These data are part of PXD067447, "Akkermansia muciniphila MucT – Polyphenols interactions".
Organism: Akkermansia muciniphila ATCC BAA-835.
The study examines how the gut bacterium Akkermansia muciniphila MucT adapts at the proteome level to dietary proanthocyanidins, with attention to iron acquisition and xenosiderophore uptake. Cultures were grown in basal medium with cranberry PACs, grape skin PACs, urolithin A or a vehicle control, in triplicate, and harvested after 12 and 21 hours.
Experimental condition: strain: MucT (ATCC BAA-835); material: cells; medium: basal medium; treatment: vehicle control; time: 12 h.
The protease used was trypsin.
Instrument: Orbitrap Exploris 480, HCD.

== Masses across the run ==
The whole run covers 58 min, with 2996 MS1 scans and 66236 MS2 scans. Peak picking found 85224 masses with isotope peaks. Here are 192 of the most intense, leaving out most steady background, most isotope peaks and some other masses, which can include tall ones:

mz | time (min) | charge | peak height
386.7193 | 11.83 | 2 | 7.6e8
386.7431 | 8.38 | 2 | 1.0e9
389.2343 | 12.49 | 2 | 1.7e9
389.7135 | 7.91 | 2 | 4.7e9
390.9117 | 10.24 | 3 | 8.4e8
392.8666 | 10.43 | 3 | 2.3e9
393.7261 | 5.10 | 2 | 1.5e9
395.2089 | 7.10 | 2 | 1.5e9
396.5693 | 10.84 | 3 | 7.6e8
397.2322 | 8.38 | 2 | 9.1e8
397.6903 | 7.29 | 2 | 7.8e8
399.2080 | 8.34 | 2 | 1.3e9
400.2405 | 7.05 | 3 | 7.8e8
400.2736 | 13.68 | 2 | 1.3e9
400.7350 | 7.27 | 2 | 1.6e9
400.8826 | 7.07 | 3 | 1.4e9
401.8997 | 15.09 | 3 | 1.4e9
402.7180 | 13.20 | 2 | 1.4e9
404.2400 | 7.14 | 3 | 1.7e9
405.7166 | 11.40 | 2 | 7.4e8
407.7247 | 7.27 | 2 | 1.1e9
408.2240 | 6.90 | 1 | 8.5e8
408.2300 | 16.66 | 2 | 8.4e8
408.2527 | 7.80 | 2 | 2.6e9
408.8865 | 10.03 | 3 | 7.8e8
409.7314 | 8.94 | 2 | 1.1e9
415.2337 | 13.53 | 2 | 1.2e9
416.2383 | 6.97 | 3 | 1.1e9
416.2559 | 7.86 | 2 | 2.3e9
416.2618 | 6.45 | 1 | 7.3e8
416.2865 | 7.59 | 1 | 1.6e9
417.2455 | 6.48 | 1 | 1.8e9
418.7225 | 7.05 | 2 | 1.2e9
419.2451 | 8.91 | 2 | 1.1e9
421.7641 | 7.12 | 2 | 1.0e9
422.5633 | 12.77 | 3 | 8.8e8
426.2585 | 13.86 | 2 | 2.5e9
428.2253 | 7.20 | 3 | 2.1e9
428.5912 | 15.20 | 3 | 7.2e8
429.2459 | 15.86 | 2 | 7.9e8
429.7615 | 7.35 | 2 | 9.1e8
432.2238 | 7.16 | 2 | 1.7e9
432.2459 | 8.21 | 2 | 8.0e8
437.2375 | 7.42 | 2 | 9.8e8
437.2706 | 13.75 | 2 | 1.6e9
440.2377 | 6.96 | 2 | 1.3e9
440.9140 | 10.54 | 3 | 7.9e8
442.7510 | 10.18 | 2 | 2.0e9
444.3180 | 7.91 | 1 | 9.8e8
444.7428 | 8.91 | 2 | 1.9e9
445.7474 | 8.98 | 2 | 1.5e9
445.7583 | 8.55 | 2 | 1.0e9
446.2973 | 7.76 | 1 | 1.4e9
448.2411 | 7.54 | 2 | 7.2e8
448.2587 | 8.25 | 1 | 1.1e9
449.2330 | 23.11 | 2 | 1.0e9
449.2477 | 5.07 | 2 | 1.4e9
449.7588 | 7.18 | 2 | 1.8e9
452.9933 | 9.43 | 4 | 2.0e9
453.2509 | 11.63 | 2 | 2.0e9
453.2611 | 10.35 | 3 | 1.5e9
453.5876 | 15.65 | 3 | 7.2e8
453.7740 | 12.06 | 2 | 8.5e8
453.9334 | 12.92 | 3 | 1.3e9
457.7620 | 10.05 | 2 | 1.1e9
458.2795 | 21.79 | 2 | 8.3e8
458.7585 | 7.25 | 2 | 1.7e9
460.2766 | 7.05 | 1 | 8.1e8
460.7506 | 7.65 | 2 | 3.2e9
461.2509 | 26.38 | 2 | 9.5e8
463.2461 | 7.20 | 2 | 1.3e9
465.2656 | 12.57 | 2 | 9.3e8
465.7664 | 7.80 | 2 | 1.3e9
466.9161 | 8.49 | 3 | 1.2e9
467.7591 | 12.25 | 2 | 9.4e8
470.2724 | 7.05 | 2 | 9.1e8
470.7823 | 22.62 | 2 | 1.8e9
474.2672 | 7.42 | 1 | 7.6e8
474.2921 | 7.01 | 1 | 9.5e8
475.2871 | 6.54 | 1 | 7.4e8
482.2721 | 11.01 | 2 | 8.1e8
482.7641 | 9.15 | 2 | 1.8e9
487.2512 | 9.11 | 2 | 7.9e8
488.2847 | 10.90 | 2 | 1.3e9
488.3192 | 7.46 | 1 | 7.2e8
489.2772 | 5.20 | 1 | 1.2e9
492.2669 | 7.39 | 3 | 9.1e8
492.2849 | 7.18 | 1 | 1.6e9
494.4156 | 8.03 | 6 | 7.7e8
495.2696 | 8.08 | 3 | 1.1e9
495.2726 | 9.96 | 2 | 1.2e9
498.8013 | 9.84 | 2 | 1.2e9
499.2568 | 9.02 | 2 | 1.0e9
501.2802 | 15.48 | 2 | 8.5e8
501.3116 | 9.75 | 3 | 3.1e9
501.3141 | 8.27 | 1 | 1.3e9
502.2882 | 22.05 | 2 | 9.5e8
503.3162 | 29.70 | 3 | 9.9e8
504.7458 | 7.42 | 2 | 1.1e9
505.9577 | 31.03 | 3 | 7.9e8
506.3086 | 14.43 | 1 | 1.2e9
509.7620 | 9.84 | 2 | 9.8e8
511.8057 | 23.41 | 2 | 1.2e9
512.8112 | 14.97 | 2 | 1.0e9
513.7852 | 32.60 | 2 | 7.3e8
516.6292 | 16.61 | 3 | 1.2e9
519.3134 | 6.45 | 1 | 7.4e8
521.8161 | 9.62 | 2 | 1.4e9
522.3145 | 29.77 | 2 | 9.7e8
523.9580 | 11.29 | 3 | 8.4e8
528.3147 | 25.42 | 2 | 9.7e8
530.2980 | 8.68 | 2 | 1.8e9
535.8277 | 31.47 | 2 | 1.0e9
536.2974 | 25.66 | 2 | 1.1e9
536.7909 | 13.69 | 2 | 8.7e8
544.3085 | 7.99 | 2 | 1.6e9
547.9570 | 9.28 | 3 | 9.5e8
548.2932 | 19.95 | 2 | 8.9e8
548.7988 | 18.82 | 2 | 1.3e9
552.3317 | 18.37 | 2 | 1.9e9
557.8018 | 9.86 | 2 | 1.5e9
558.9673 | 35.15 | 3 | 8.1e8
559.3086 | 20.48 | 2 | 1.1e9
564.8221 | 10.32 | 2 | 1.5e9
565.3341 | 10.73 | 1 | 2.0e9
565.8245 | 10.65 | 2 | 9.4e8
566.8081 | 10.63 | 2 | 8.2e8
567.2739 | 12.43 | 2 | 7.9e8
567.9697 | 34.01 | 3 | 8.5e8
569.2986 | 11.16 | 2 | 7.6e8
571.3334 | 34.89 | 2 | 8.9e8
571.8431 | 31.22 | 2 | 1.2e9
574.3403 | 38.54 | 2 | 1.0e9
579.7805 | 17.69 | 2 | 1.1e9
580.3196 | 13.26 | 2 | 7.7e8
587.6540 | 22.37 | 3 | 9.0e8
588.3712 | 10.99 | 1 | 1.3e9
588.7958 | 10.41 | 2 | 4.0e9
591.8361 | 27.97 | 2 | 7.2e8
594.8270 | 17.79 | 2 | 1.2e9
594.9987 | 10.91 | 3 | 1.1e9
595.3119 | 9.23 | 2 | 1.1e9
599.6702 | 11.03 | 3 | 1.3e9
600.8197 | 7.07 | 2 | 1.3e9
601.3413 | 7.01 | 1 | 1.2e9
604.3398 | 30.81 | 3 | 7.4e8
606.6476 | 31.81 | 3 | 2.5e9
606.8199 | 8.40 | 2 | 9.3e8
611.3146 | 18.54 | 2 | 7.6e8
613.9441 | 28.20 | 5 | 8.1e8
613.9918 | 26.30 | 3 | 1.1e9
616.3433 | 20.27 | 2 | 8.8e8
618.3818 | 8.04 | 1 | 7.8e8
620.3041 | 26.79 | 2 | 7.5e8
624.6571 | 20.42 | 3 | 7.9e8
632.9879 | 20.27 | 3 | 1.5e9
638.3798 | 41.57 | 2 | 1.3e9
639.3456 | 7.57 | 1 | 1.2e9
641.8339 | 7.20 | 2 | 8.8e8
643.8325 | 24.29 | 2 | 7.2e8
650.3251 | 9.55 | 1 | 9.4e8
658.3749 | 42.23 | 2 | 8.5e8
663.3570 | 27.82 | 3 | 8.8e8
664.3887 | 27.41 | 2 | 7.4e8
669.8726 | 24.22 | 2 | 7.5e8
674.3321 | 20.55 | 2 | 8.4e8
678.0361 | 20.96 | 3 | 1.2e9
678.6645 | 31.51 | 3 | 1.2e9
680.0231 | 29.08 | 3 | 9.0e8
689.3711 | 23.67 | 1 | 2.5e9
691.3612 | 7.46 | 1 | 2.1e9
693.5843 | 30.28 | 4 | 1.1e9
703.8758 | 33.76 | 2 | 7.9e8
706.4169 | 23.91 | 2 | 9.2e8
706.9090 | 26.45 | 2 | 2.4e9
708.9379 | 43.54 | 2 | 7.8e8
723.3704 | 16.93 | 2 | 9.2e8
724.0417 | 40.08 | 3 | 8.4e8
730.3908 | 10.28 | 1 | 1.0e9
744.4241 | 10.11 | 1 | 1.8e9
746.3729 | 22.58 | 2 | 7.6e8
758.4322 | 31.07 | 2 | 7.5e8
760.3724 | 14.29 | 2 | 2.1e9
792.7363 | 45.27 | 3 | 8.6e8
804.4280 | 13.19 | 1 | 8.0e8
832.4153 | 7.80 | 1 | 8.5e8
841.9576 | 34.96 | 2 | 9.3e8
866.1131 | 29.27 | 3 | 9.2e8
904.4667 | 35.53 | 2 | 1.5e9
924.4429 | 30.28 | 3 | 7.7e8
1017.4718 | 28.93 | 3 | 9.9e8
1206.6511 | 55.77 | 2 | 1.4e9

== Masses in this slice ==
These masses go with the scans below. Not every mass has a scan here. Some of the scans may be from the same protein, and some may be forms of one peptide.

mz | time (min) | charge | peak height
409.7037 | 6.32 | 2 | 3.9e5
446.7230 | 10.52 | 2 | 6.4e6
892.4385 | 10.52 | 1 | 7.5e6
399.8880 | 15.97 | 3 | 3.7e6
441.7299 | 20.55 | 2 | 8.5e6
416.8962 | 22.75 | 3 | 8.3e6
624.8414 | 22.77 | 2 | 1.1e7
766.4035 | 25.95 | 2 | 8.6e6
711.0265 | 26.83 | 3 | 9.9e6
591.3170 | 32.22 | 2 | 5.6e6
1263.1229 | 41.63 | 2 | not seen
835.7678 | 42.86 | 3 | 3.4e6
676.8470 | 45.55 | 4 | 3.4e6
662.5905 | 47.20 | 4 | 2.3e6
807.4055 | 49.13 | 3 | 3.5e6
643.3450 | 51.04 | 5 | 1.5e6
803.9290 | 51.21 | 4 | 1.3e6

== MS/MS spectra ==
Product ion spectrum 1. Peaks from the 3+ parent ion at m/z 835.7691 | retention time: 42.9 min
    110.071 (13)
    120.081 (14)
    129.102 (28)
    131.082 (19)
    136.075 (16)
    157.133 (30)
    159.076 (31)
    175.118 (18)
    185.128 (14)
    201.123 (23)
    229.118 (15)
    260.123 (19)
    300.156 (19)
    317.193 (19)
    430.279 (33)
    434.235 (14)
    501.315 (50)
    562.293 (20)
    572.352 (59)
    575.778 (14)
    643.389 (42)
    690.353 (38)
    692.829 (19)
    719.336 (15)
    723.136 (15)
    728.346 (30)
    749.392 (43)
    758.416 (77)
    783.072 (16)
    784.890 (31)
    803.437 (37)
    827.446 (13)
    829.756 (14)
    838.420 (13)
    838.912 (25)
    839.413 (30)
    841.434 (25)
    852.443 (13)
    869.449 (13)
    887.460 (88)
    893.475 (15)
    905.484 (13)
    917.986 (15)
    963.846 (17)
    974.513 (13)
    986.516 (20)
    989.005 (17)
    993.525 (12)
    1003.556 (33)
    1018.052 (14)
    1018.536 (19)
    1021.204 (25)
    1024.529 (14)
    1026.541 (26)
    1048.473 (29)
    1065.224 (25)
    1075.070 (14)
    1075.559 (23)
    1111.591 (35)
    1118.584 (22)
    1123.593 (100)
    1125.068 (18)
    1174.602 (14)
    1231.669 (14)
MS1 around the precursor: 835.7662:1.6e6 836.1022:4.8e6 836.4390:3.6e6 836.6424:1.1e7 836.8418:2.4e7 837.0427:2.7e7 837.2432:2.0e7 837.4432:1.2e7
Peptide call: SATPNSLFRHYLDSLIQQGTTR
Assignment confidence: high
Peak annotations:
110.071  immonium H
120.081  immonium F
131.082  a2
136.075  immonium Y
159.076  b2
175.118  y1
260.123  b3
434.235  y4
562.293  y5
690.353  y6
749.392  y19(3+)
803.437  y7
829.756  precursor-H2O(3+)
917.986  y15(2+)
974.513  b9
986.516  y9-NH3
1003.556  y9
1018.052  y17(2+)
1075.070  y18(2+)
1118.584  y10
1123.593  y19(2+)
1231.669  y11

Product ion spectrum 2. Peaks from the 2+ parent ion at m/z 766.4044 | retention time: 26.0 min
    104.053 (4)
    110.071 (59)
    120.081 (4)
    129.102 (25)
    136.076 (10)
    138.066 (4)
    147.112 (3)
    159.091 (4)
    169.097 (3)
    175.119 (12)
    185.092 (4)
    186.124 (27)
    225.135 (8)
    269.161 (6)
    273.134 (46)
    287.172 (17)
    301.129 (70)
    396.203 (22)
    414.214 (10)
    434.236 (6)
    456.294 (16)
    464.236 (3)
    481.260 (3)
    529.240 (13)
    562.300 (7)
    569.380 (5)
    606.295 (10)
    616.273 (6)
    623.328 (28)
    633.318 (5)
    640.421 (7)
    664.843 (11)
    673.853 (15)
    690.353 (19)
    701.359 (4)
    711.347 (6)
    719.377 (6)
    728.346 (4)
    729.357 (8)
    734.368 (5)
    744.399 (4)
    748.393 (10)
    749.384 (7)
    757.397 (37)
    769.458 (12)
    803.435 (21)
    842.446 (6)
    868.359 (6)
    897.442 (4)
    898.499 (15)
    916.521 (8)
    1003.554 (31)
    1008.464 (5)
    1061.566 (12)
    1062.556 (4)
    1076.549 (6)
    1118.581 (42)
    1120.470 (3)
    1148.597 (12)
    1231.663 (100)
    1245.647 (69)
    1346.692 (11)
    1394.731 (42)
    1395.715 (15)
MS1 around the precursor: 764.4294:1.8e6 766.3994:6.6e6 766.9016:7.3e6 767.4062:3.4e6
Compared with scan 1, the neutral mass is about 973.49 Da lighter. Shared peaks include that scan's y1, y4, y6, y7, y9, y10 and y11.
Peptide call: HYLDSLIQQGTTR
Assignment confidence: fairly high
Peak annotations:
110.071  immonium H
136.076  immonium Y
175.119  y1
273.134  a2
301.129  b2
396.203  b3-H2O
414.214  b3
434.236  y4
529.240  b4
616.273  b5
690.353  y6
701.359  a6
711.347  b6-H2O
729.357  b6
757.397  precursor-H2O(2+)
803.435  y7
842.446  b7
916.521  y8
1003.554  y9
1118.581  y10
1231.663  y11
1394.731  y12

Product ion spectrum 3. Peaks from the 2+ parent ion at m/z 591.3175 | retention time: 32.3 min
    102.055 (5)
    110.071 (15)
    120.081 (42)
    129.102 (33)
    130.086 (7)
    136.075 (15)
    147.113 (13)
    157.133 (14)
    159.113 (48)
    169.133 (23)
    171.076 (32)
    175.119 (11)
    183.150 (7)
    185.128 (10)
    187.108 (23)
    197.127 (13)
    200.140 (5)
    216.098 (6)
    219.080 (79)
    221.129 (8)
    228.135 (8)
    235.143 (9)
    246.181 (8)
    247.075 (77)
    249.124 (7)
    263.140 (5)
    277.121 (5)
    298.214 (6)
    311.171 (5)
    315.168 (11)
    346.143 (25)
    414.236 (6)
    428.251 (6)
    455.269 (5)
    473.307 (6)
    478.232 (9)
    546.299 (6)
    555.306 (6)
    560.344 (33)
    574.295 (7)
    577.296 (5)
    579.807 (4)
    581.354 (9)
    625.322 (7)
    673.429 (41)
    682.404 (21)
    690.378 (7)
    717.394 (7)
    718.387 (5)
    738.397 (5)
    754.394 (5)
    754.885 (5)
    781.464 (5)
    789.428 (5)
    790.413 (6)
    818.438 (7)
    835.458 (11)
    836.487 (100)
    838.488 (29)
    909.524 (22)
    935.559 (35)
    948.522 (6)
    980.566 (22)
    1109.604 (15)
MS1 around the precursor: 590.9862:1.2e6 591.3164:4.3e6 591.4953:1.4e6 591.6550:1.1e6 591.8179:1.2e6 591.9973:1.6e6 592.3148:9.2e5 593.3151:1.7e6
Peptide call: DMVYISNIVK
Assignment confidence: high
Peak annotations:
129.102  y1-H2O
130.086  y1-NH3
136.075  immonium Y
147.113  y1
200.140  internal NI-CO
219.080  a2
228.135  internal NI
235.143  internal VY-CO
246.181  y2
247.075  b2
263.140  internal VY
315.168  internal ISN
346.143  b3
428.251  internal ISNI
473.307  y4
478.232  internal YISN
560.344  y5
673.429  y6
836.487  y7
935.559  y8
Further peaks fit a co-eluting peptide: SVLNTFEAAGVTGHLVR, charge 3, m/z 590.99; its peaks: y1 175.119, b2 187.108, b4 414.236, y5 581.354, y6 682.404, y7 781.464, y8 838.488, y9 909.524, y10 980.566, y11 1109.604

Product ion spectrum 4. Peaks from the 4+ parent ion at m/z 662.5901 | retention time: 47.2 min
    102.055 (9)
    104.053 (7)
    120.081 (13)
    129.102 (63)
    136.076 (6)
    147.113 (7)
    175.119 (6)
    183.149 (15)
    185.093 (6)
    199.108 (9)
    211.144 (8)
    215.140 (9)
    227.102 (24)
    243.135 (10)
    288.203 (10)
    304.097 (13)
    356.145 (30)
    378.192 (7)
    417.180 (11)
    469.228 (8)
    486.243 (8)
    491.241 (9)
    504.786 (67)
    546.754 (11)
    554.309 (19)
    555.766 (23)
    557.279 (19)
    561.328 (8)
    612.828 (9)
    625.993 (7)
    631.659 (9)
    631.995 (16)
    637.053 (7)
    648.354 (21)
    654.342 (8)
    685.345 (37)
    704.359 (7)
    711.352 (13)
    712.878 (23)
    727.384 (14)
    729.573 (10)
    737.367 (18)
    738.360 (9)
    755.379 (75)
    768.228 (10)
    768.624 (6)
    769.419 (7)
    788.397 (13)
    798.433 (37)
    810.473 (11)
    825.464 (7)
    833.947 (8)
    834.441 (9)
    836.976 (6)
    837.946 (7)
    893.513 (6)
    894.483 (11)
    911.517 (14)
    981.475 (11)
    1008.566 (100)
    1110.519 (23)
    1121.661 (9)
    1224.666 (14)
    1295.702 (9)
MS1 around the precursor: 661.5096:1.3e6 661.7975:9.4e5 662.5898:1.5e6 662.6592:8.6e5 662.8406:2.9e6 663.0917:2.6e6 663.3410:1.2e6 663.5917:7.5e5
Peptide call: TNNRAPTPEEIEACLPIIMHEIR
Assignment confidence: high
Peak annotations:
102.055  immonium E
104.053  immonium M
175.119  y1
183.149  internal LP-CO
199.108  internal PT
211.144  internal LP
215.140  internal EI-CO
227.102  internal PE
243.135  internal EI
288.203  y2
304.097  internal EAC
356.145  internal PEE
378.192  b7(2+)
417.180  internal IEAC
469.228  internal PEEI
486.243  b4
491.241  b9(2+)
504.786  y8(2+)
546.754  b10-H2O(2+)
554.309  y4
555.766  b10(2+)
557.279  b5
561.328  y9(2+)
612.828  y10(2+)
631.659  y16(3+)
631.995  y16(3+) 13C
648.354  y11(2+)
654.342  b6
685.345  y5
704.359  y12-NH3(2+)
712.878  y12(2+)
727.384  a7
737.367  b7-H2O
738.360  b7-NH3
755.379  b7
769.419  y13(2+)
798.433  y6
833.947  y14(2+)
893.513  y7-H2O
894.483  y7-NH3
911.517  y7
981.475  b9
1008.566  y8
1110.519  b10
1121.661  y9
1224.666  y10
1295.702  y11

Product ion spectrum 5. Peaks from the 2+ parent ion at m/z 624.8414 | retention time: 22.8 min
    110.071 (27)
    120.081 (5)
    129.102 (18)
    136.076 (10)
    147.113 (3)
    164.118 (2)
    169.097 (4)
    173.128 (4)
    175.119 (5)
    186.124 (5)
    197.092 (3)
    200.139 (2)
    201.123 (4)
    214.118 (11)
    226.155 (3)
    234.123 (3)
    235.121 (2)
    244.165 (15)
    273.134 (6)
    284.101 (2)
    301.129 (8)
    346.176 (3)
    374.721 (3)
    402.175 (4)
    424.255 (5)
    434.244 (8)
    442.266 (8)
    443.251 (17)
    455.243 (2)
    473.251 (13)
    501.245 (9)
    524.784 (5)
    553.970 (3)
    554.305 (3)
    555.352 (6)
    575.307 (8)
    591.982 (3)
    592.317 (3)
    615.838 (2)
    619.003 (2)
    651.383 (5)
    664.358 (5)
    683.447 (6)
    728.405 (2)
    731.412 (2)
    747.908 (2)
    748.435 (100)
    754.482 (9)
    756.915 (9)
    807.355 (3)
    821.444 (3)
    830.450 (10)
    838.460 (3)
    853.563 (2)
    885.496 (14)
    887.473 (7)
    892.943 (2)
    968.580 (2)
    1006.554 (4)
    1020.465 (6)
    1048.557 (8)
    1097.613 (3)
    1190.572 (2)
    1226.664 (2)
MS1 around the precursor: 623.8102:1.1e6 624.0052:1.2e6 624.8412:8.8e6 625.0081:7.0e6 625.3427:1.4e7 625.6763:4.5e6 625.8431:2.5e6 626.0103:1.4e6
Peptide call: VTYHPSYLLR
Assignment confidence: high
Peak annotations:
110.071  immonium H
136.076  immonium Y
173.128  a2
175.119  y1
201.123  b2
235.121  internal HP
273.134  internal YH-CO
301.129  internal YH
346.176  b3-H2O
374.721  y6(2+)
402.175  internal TYH
434.244  y7-H2O(2+)
443.251  y7(2+)
473.251  a4
501.245  b4
524.784  y8(2+)
575.307  y9(2+)
615.838  precursor-H2O(2+)
651.383  y5
731.412  y6-NH3
748.435  y6
885.496  y7
1048.557  y8
Further peaks fit a co-eluting peptide: VNFGKTEEDVAKLPTPK, charge 3, m/z 625.01; its peaks: y1 147.113, b2 214.118, y2 244.165, y4 442.266, y5 555.352, y6 683.447, y7 754.482, y9 968.580, b9 1020.465, b11 1190.572, y11 1226.664

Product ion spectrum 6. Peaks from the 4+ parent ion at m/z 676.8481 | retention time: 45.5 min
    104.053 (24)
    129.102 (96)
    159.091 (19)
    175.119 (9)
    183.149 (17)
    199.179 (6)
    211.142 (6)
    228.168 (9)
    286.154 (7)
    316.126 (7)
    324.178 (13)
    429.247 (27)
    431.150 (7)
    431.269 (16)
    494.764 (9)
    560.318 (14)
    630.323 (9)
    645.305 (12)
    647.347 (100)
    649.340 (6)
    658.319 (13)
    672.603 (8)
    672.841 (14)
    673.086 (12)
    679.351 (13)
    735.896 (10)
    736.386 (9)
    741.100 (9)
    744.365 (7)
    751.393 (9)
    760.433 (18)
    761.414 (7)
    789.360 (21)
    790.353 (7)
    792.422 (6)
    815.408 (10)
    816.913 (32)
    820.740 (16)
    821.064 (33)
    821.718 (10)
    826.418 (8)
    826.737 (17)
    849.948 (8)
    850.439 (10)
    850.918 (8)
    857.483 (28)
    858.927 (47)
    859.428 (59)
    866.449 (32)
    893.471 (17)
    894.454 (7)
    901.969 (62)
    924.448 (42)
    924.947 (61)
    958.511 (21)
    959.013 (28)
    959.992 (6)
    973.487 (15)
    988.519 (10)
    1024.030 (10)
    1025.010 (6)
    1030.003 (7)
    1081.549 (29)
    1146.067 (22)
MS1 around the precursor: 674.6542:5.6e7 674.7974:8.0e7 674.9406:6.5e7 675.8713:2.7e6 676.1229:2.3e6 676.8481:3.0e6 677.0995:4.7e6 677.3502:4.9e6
Peptide call: KVWEDMLAVMERLDMPISEKQR
Assignment confidence: high
Peak annotations:
104.053  immonium M
159.091  immonium W
175.119  y1
211.142  b2-NH3
228.168  b2
286.154  y2-NH3
324.178  y5(2+)
429.247  y7(2+)
431.269  y3
494.764  y8(2+)
560.318  y4
630.323  y5-NH3
647.347  y5
658.319  b5
751.393  y12(2+)
760.433  y6
789.360  b6
816.913  y13(2+)
857.483  y7
858.927  b14(2+)
859.428  y21(3+)
866.449  y14(2+)
901.969  y15(2+)
924.448  b15(2+)
924.947  b15(2+) 13C
958.511  y16(2+)
959.013  y16(2+) 13C
973.487  b8
988.519  y8
1024.030  y17(2+)
1081.549  y18(2+)
1146.067  y19(2+)

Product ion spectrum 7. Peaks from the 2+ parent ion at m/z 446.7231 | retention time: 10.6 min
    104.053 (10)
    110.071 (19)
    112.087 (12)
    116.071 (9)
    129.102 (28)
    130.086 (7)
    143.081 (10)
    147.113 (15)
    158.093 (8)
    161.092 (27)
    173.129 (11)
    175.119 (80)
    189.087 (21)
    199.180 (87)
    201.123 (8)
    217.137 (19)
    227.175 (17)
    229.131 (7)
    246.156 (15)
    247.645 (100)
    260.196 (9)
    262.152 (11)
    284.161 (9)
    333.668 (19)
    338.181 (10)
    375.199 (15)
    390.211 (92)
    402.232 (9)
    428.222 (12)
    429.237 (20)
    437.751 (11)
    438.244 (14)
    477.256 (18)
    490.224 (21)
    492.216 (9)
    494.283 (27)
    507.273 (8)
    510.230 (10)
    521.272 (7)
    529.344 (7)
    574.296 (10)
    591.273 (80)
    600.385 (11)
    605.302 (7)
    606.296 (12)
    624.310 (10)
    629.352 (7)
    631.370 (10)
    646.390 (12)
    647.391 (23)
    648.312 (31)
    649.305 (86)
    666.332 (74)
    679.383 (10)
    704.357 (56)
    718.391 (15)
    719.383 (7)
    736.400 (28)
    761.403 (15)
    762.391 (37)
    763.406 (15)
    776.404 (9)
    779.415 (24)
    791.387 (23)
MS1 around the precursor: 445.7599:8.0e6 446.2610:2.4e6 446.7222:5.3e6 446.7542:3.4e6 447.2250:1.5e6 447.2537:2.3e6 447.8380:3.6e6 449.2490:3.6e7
Peptide call: TSLTDEAR
Assignment confidence: high
Peak annotations:
112.087  immonium R-NH3
158.093  y1-NH3
161.092  a2
175.119  y1
189.087  b2
229.131  y2-NH3
246.156  y2
284.161  b3-H2O
375.199  y3
490.224  y4
591.273  y5
704.357  y6
791.387  y7
Further peaks fit a co-eluting peptide: IIGDYRR, charge 2, m/z 446.75; its peaks: b2 227.175, y3 494.283, y5 666.332, b6 718.391, y6 779.415

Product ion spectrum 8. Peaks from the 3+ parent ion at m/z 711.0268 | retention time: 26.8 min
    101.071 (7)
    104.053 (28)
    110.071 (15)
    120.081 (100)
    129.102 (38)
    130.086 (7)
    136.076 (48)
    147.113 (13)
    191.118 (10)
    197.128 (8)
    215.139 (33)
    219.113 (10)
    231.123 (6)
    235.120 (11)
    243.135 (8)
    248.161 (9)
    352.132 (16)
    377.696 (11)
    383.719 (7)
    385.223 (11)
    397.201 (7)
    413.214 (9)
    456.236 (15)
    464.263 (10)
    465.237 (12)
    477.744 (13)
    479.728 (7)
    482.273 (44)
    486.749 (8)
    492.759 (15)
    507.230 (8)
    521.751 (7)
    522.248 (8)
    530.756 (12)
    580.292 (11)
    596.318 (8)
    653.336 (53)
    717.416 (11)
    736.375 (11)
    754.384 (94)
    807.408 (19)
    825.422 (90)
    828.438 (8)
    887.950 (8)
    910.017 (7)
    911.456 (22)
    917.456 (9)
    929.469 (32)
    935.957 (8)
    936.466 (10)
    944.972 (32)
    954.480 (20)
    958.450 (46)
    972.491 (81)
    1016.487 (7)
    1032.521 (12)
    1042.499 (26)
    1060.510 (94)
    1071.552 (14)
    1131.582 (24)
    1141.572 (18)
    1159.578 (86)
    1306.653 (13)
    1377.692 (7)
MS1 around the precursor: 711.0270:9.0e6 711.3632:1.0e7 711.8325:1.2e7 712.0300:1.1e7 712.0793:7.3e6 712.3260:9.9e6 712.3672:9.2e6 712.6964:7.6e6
Peptide call: ELNSLRDTMVFATGNPHTK
Assignment confidence: high
Peak annotations:
104.053  immonium M
110.071  immonium H
120.081  immonium F
129.102  y1-H2O
130.086  y1-NH3
147.113  y1
191.118  internal FA-CO
215.139  a2
219.113  internal FA
235.120  internal PH
243.135  b2
248.161  y2
377.696  y7(2+)
385.223  y3
413.214  y8(2+)
456.236  b8-H2O(2+)
464.263  y4-H2O
465.237  b8(2+)
477.744  y9-H2O(2+)
482.273  y4
486.749  y9(2+)
521.751  b9-H2O(2+)
522.248  b9-NH3(2+)
530.756  b9(2+)
580.292  b10(2+)
596.318  y5
653.336  y6
736.375  y7-H2O
754.384  y7
807.408  y8-H2O
825.422  y8
887.950  y16(2+)
911.456  b8-H2O
929.469  b8
935.957  y17-H2O(2+)
936.466  y17-NH3(2+)
944.972  y17(2+)
954.480  y9-H2O
972.491  y9
1032.521  a9
1042.499  b9-H2O
1060.510  b9
1071.552  y10
1131.582  a10
1141.572  b10-H2O
1159.578  b10
1306.653  b11
1377.692  b12

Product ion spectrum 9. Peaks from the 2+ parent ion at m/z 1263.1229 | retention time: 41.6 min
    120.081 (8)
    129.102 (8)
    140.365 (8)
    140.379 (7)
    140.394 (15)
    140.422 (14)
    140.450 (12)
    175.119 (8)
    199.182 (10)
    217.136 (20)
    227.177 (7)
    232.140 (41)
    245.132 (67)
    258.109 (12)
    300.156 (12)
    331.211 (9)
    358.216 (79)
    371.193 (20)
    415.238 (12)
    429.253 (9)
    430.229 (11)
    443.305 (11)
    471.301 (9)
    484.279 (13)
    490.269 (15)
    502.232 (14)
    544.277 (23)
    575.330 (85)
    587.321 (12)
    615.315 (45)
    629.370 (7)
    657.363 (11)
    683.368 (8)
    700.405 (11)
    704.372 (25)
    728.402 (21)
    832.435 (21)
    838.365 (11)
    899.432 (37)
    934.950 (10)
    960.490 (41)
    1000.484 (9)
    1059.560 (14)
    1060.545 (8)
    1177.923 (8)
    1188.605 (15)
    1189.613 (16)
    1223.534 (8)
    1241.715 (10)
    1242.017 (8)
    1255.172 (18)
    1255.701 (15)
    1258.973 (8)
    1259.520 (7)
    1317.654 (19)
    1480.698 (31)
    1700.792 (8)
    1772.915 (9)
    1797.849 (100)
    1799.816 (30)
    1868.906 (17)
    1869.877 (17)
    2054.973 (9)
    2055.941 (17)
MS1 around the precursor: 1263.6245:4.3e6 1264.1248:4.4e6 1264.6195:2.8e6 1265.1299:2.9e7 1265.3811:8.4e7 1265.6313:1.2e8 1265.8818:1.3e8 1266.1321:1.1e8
Peptide call: LMLIGEAPGYYEEVQQEPFVGR
Assignment confidence: high
Peak annotations:
120.081  immonium F
175.119  y1
199.182  internal LI-CO
217.136  a2
227.177  internal LI
232.140  y2
245.132  b2
258.109  internal QE
300.156  internal IGE
331.211  y3
358.216  b3
371.193  internal IGEA
415.238  internal MLIG
443.305  a4
471.301  b4
502.232  internal QEPF
575.330  y5
629.370  a6
657.363  b6
700.405  a7
704.372  y6
728.402  b7
832.435  y7
899.432  y15(2+)
934.950  y16(2+)
960.490  y8
1059.560  y9
1188.605  y10
1189.613  y10 13C
1317.654  y11
1480.698  y12
1700.792  y14
1797.849  y15
1868.906  y16
2054.973  y18

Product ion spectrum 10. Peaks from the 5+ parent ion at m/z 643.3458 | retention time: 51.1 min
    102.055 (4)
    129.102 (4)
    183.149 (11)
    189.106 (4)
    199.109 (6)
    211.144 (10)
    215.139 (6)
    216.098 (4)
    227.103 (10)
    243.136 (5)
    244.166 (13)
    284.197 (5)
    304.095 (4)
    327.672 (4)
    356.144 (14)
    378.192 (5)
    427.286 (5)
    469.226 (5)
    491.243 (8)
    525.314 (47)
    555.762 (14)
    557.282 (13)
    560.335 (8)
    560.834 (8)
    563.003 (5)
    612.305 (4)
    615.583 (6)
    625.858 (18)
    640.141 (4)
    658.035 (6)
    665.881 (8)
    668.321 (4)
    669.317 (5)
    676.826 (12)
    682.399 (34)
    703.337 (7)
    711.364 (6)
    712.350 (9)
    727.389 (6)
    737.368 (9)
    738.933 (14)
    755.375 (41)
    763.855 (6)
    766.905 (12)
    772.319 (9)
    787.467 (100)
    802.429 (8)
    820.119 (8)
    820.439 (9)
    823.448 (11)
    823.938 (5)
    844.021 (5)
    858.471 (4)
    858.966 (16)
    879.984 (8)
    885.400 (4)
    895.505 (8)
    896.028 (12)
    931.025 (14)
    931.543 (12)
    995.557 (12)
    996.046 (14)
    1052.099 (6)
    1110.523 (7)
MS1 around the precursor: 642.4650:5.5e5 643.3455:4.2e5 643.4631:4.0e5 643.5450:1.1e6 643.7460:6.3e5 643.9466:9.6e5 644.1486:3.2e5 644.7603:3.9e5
Against scan 4, this peptide measures about 565.36 Da heavier. Recurring here: scan 4's b5, b7, b7(2+), b9(2+), b10 and b10(2+). Moved by the same mass, divided by the ion's charge: that scan's y8(2+) to 787.467 (y13(2+) here), y9(2+) to 844.021 (y14(2+) here), y10(2+) to 895.505 (y15(2+) here), y11(2+) to 931.025 (y16(2+) here), y12(2+) to 995.557 (y17(2+) here).
Peptide call: TNNRAPTPEEIEACLPIIMHEIRVIQPK
Assignment confidence: high
Peak annotations:
102.055  immonium E
129.102  y1-H2O
183.149  internal LP-CO
199.109  internal PT
211.144  internal LP
215.139  internal EI-CO
216.098  b2
227.103  internal PE
243.136  internal EI
244.166  y2
304.095  internal EAC
327.672  b6(2+)
356.144  internal PEE
378.192  b7(2+)
427.286  y7(2+)
491.243  b9(2+)
525.314  y13(3+)
555.762  b10(2+)
557.282  b5
560.335  y9(2+)
560.834  y9(2+) 13C
563.003  y14(3+)
612.305  b11(2+)
625.858  y10(2+)
668.321  b12-NH3(2+)
676.826  b12(2+)
682.399  y11(2+)
703.337  b13-H2O(2+)
712.350  b13(2+)
727.389  a7
737.368  b7-H2O
738.933  y12(2+)
755.375  b7
763.855  b14(2+)
787.467  y13(2+)
820.119  y21(3+)
844.021  y14(2+)
895.505  y15(2+)
931.025  y16(2+)
995.557  y17(2+)
1052.099  y18(2+)
1110.523  b10

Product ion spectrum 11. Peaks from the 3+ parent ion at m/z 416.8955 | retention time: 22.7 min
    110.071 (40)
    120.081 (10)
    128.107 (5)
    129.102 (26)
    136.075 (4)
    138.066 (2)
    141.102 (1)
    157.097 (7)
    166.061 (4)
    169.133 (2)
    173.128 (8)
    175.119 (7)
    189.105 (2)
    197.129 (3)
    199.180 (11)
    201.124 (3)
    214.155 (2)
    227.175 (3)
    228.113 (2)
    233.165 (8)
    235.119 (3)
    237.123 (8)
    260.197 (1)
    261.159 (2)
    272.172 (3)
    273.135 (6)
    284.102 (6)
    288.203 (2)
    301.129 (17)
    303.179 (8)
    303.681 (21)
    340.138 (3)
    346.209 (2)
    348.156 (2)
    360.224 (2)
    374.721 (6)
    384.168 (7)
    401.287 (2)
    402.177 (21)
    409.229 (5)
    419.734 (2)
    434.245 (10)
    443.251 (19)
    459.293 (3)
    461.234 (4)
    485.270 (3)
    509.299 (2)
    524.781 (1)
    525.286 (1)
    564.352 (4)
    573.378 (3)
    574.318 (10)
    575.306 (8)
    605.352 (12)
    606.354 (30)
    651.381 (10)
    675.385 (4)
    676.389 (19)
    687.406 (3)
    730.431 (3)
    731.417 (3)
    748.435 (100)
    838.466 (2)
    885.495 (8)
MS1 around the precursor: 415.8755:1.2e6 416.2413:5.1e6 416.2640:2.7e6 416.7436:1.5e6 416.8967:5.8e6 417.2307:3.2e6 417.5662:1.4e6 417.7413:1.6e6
Same neutral mass as scan 5, in a different charge state and at about the same time. Shared peaks include scan 5's y1, y5, y6, y6(2+), y7, y7(2+), y8(2+) and y9(2+).
Peptide call: VTYHPSYLLR
Assignment confidence: high
Peak annotations:
110.071  immonium H
136.075  immonium Y
173.128  a2
175.119  y1
199.180  internal LL-CO
201.124  b2
227.175  internal LL
235.119  internal HP
273.135  internal YH-CO
288.203  y2
301.129  internal YH
348.156  internal PSY
374.721  y6(2+)
384.168  internal TYH-H2O
401.287  y3
402.177  internal TYH
434.245  y7-H2O(2+)
443.251  y7(2+)
524.781  y8(2+)
525.286  y8(2+) 13C
564.352  y4
575.306  y9(2+)
651.381  y5
730.431  y6-H2O
748.435  y6
885.495  y7

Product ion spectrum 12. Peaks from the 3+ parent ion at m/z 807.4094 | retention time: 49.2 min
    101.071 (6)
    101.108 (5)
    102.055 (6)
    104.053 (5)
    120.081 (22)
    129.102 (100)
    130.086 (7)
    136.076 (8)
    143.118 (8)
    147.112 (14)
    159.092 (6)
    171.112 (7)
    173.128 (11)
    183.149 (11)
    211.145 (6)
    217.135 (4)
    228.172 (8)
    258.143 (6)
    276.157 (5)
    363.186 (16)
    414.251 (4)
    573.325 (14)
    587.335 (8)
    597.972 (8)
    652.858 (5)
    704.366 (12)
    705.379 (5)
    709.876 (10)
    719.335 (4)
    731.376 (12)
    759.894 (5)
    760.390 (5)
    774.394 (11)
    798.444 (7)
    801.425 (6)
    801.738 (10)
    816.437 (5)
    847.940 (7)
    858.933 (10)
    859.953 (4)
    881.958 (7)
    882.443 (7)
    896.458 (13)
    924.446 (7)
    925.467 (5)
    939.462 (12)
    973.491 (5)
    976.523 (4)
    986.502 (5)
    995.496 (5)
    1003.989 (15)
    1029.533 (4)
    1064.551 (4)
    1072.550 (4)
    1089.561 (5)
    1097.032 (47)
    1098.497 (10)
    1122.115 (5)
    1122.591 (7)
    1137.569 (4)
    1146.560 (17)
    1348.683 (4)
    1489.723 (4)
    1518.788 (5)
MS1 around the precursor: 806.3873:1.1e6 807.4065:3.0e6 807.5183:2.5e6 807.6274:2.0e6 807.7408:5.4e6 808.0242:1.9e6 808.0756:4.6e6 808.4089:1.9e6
Relative to scan 6, the neutral mass is about 284.16 Da lighter. Recurring here: scan 6's b2, b8, b14(2+) and b15(2+). Shifted by that mass: scan 6's y3 to 147.112 (y1 here), y4 to 276.157 (y2 here), y5 to 363.186 (y3 here), y7 to 573.325 (y5 here), y8 to 704.366 (y6 here).
Peptide call: KVWEDMLAVMERLDMPISEK
Assignment confidence: high
Peak annotations:
101.108  a1
102.055  immonium E
104.053  immonium M
129.102  y1-H2O
130.086  y1-NH3
143.118  internal AV-CO
147.112  y1
159.092  immonium W
171.112  internal AV
211.145  b2-NH3
228.172  b2
258.143  y2-H2O
276.157  y2
363.186  y3
414.251  b3
573.325  y5
704.366  y6
759.894  y13(2+)
760.390  y13(2+) 13C
801.425  b13(2+)
801.738  precursor-NH3(3+)
816.437  y14(2+)
858.933  b14(2+)
881.958  y15(2+)
924.446  b15(2+)
939.462  y16(2+)
973.491  b8
995.496  y17-NH3(2+)
1003.989  y17(2+)
1029.533  b17(2+)
1072.550  b9
1097.032  y18(2+)
1137.569  b19(2+)
1146.560  y19(2+)
1348.683  y11
1518.788  y13

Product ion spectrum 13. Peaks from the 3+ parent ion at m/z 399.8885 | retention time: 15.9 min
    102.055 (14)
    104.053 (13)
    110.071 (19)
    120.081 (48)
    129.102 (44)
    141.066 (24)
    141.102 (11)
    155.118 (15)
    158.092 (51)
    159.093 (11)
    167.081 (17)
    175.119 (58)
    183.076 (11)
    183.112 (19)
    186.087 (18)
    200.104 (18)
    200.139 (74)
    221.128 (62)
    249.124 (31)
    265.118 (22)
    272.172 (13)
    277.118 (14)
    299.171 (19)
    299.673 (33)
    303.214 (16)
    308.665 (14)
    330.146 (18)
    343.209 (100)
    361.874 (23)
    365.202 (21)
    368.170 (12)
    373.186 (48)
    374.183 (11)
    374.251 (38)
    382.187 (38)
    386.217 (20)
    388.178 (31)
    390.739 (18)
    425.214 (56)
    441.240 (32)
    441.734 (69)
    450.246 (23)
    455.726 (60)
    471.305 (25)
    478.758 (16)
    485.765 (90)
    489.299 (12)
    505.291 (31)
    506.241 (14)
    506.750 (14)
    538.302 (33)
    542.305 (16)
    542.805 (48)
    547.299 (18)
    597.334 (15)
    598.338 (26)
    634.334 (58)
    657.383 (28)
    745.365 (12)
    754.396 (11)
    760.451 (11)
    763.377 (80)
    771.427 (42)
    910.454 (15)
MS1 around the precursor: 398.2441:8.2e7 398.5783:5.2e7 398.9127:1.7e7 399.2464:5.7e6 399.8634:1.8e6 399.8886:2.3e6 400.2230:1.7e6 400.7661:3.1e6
Peptide call: NLAQNWKPAR
Assignment confidence: high
Peak annotations:
158.092  y1-NH3
159.093  immonium W
175.119  y1
200.139  a2
299.171  b3
343.209  y3
361.874  y9(3+)
386.217  y6(2+)
441.734  y7-NH3(2+)
450.246  y7(2+)
471.305  y4
485.765  y8(2+)
542.305  y9(2+)
657.383  y5
754.396  y6-NH3
771.427  y6
Further peaks fit a co-eluting peptide: NATFEEMAKR, charge 3, m/z 399.53; its peaks: b2 186.087, y2 303.214, y3 374.251, y4 505.291, y5 634.334, y6 763.377

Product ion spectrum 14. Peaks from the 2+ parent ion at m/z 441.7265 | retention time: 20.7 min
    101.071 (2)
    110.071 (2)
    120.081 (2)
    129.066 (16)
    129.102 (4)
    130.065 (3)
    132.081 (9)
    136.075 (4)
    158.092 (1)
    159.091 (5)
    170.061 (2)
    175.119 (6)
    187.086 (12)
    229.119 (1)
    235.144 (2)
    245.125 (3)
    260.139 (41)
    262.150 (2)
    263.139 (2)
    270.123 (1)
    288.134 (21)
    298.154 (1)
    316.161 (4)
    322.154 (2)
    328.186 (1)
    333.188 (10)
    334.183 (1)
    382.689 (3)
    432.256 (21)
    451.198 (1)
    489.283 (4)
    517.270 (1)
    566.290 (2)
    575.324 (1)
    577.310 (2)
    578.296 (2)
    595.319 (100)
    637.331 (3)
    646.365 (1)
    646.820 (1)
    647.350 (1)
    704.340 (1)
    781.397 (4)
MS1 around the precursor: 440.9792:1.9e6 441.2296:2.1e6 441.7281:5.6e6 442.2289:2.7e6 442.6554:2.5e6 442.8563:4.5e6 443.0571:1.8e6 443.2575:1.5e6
Peptide call: TWYVASR
Assignment confidence: high
Peak annotations:
136.075  immonium Y
158.092  y1-NH3
159.091  immonium W
175.119  y1
235.144  internal YV-CO
245.125  y2-NH3
260.139  a2
262.150  y2
263.139  internal YV
270.123  b2-H2O
288.134  b2
316.161  y3-NH3
333.188  y3
382.689  y6-NH3(2+)
432.256  y4
451.198  b3
577.310  y5-H2O
578.296  y5-NH3
595.319  y5
781.397  y6

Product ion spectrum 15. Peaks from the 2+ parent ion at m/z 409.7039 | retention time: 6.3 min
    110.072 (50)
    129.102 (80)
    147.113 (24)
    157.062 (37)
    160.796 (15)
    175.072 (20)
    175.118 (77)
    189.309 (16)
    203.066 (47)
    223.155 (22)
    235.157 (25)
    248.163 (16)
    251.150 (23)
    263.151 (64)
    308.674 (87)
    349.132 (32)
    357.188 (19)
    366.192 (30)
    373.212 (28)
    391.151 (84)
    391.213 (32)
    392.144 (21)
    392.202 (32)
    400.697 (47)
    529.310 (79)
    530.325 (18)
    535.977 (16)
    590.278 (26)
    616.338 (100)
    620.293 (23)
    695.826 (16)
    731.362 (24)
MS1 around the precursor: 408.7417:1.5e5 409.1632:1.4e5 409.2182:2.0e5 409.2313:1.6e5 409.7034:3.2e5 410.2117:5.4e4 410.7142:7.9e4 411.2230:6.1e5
Peptide call: SDSPREK
Assignment confidence: fairly high
Peak annotations:
129.102  y1-H2O
147.113  y1
175.072  a2
203.066  b2
308.674  y5(2+)
366.192  y6(2+)
400.697  precursor-H2O(2+)
529.310  y4
616.338  y5
731.362  y6

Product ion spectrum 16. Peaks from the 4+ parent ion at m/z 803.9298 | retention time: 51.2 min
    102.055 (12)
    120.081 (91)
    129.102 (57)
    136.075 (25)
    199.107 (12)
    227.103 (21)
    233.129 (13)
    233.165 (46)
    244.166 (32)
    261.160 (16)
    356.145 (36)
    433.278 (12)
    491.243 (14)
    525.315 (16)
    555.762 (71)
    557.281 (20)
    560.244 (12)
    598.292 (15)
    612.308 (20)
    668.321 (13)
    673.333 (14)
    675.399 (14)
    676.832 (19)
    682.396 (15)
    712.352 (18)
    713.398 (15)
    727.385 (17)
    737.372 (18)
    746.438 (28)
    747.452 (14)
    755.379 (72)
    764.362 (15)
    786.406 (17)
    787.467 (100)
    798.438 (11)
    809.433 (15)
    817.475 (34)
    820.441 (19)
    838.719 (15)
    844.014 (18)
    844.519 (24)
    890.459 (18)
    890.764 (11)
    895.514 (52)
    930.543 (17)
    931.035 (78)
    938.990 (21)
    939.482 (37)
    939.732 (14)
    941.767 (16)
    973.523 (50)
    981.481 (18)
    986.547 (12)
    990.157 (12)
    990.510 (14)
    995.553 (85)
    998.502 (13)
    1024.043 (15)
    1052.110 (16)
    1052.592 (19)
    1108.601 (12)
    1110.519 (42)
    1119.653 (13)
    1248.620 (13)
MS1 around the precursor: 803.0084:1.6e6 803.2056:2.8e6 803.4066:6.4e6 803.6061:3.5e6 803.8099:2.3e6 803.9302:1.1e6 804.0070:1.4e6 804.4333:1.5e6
The same neutral mass as scan 10, in a different charge state and at about the same time. Shared peaks include scan 10's y11(2+), y13(2+), y13(3+), y14(2+), y15(2+), y16(2+), y17(2+) and y18(2+).
Peptide call: TNNRAPTPEEIEACLPIIMHEIRVIQPK
Assignment confidence: fairly high
Peak annotations:
102.055  immonium E
129.102  y1-H2O
199.107  internal PT
227.103  internal PE
244.166  y2
356.145  internal PEE
491.243  b9(2+)
525.315  y13(3+)
555.762  b10(2+)
557.281  b5
612.308  b11(2+)
668.321  b12-NH3(2+)
676.832  b12(2+)
682.396  y11(2+)
712.352  b13(2+)
727.385  a7
737.372  b7-H2O
755.379  b7
787.467  y13(2+)
844.014  y14(2+)
844.519  y14(2+) 13C
895.514  y15(2+)
931.035  y16(2+)
981.481  b9
986.547  y17-H2O(2+)
990.510  b26(3+)
995.553  y17(2+)
1052.110  y18(2+)
1110.519  b10
1119.653  y9

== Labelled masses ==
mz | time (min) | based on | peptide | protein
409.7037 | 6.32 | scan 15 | SDSPREK | Type-4 uracil-DNA glycosylase (B2UR57)
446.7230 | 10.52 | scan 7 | TSLTDEAR | Type-4 uracil-DNA glycosylase (B2UR57)
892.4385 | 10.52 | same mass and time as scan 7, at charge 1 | TSLTDEAR | Type-4 uracil-DNA glycosylase (B2UR57)
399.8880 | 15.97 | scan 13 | NLAQNWKPAR | Type-4 uracil-DNA glycosylase (B2UR57)
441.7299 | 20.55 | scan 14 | TWYVASR | Type-4 uracil-DNA glycosylase (B2UR57)
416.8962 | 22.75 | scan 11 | VTYHPSYLLR | Type-4 uracil-DNA glycosylase (B2UR57)
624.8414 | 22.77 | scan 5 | VTYHPSYLLR | Type-4 uracil-DNA glycosylase (B2UR57)
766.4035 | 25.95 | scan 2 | HYLDSLIQQGTTR | Type-4 uracil-DNA glycosylase (B2UR57)
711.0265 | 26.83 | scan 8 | ELNSLRDTMVFATGNPHTK | Type-4 uracil-DNA glycosylase (B2UR57)
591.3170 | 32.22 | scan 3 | DMVYISNIVK | Type-4 uracil-DNA glycosylase (B2UR57)
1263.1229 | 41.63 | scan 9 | LMLIGEAPGYYEEVQQEPFVGR | Type-4 uracil-DNA glycosylase (B2UR57)
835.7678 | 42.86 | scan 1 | SATPNSLFRHYLDSLIQQGTTR | Type-4 uracil-DNA glycosylase (B2UR57)
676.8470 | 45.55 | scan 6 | KVWEDMLAVMERLDMPISEKQR | Type-4 uracil-DNA glycosylase (B2UR57)
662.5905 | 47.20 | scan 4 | TNNRAPTPEEIEACLPIIMHEIR | Type-4 uracil-DNA glycosylase (B2UR57)
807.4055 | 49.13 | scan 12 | KVWEDMLAVMERLDMPISEK | Type-4 uracil-DNA glycosylase (B2UR57)
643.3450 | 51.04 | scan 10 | TNNRAPTPEEIEACLPIIMHEIRVIQPK | Type-4 uracil-DNA glycosylase (B2UR57)
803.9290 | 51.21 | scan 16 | TNNRAPTPEEIEACLPIIMHEIRVIQPK | Type-4 uracil-DNA glycosylase (B2UR57)

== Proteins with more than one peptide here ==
- Scans 1, 2, 3, 4, 5, 6, 7, 8, 9, 10, 11, 12, 13, 14, 15 and 16: 14 peptides of Type-4 uracil-DNA glycosylase (Amuc_1116, B2UR57). These scans cover residues 2-31, 36-42, 109-159, 176-185, 195-222, 259-275 and 277-298 of its 305 residues.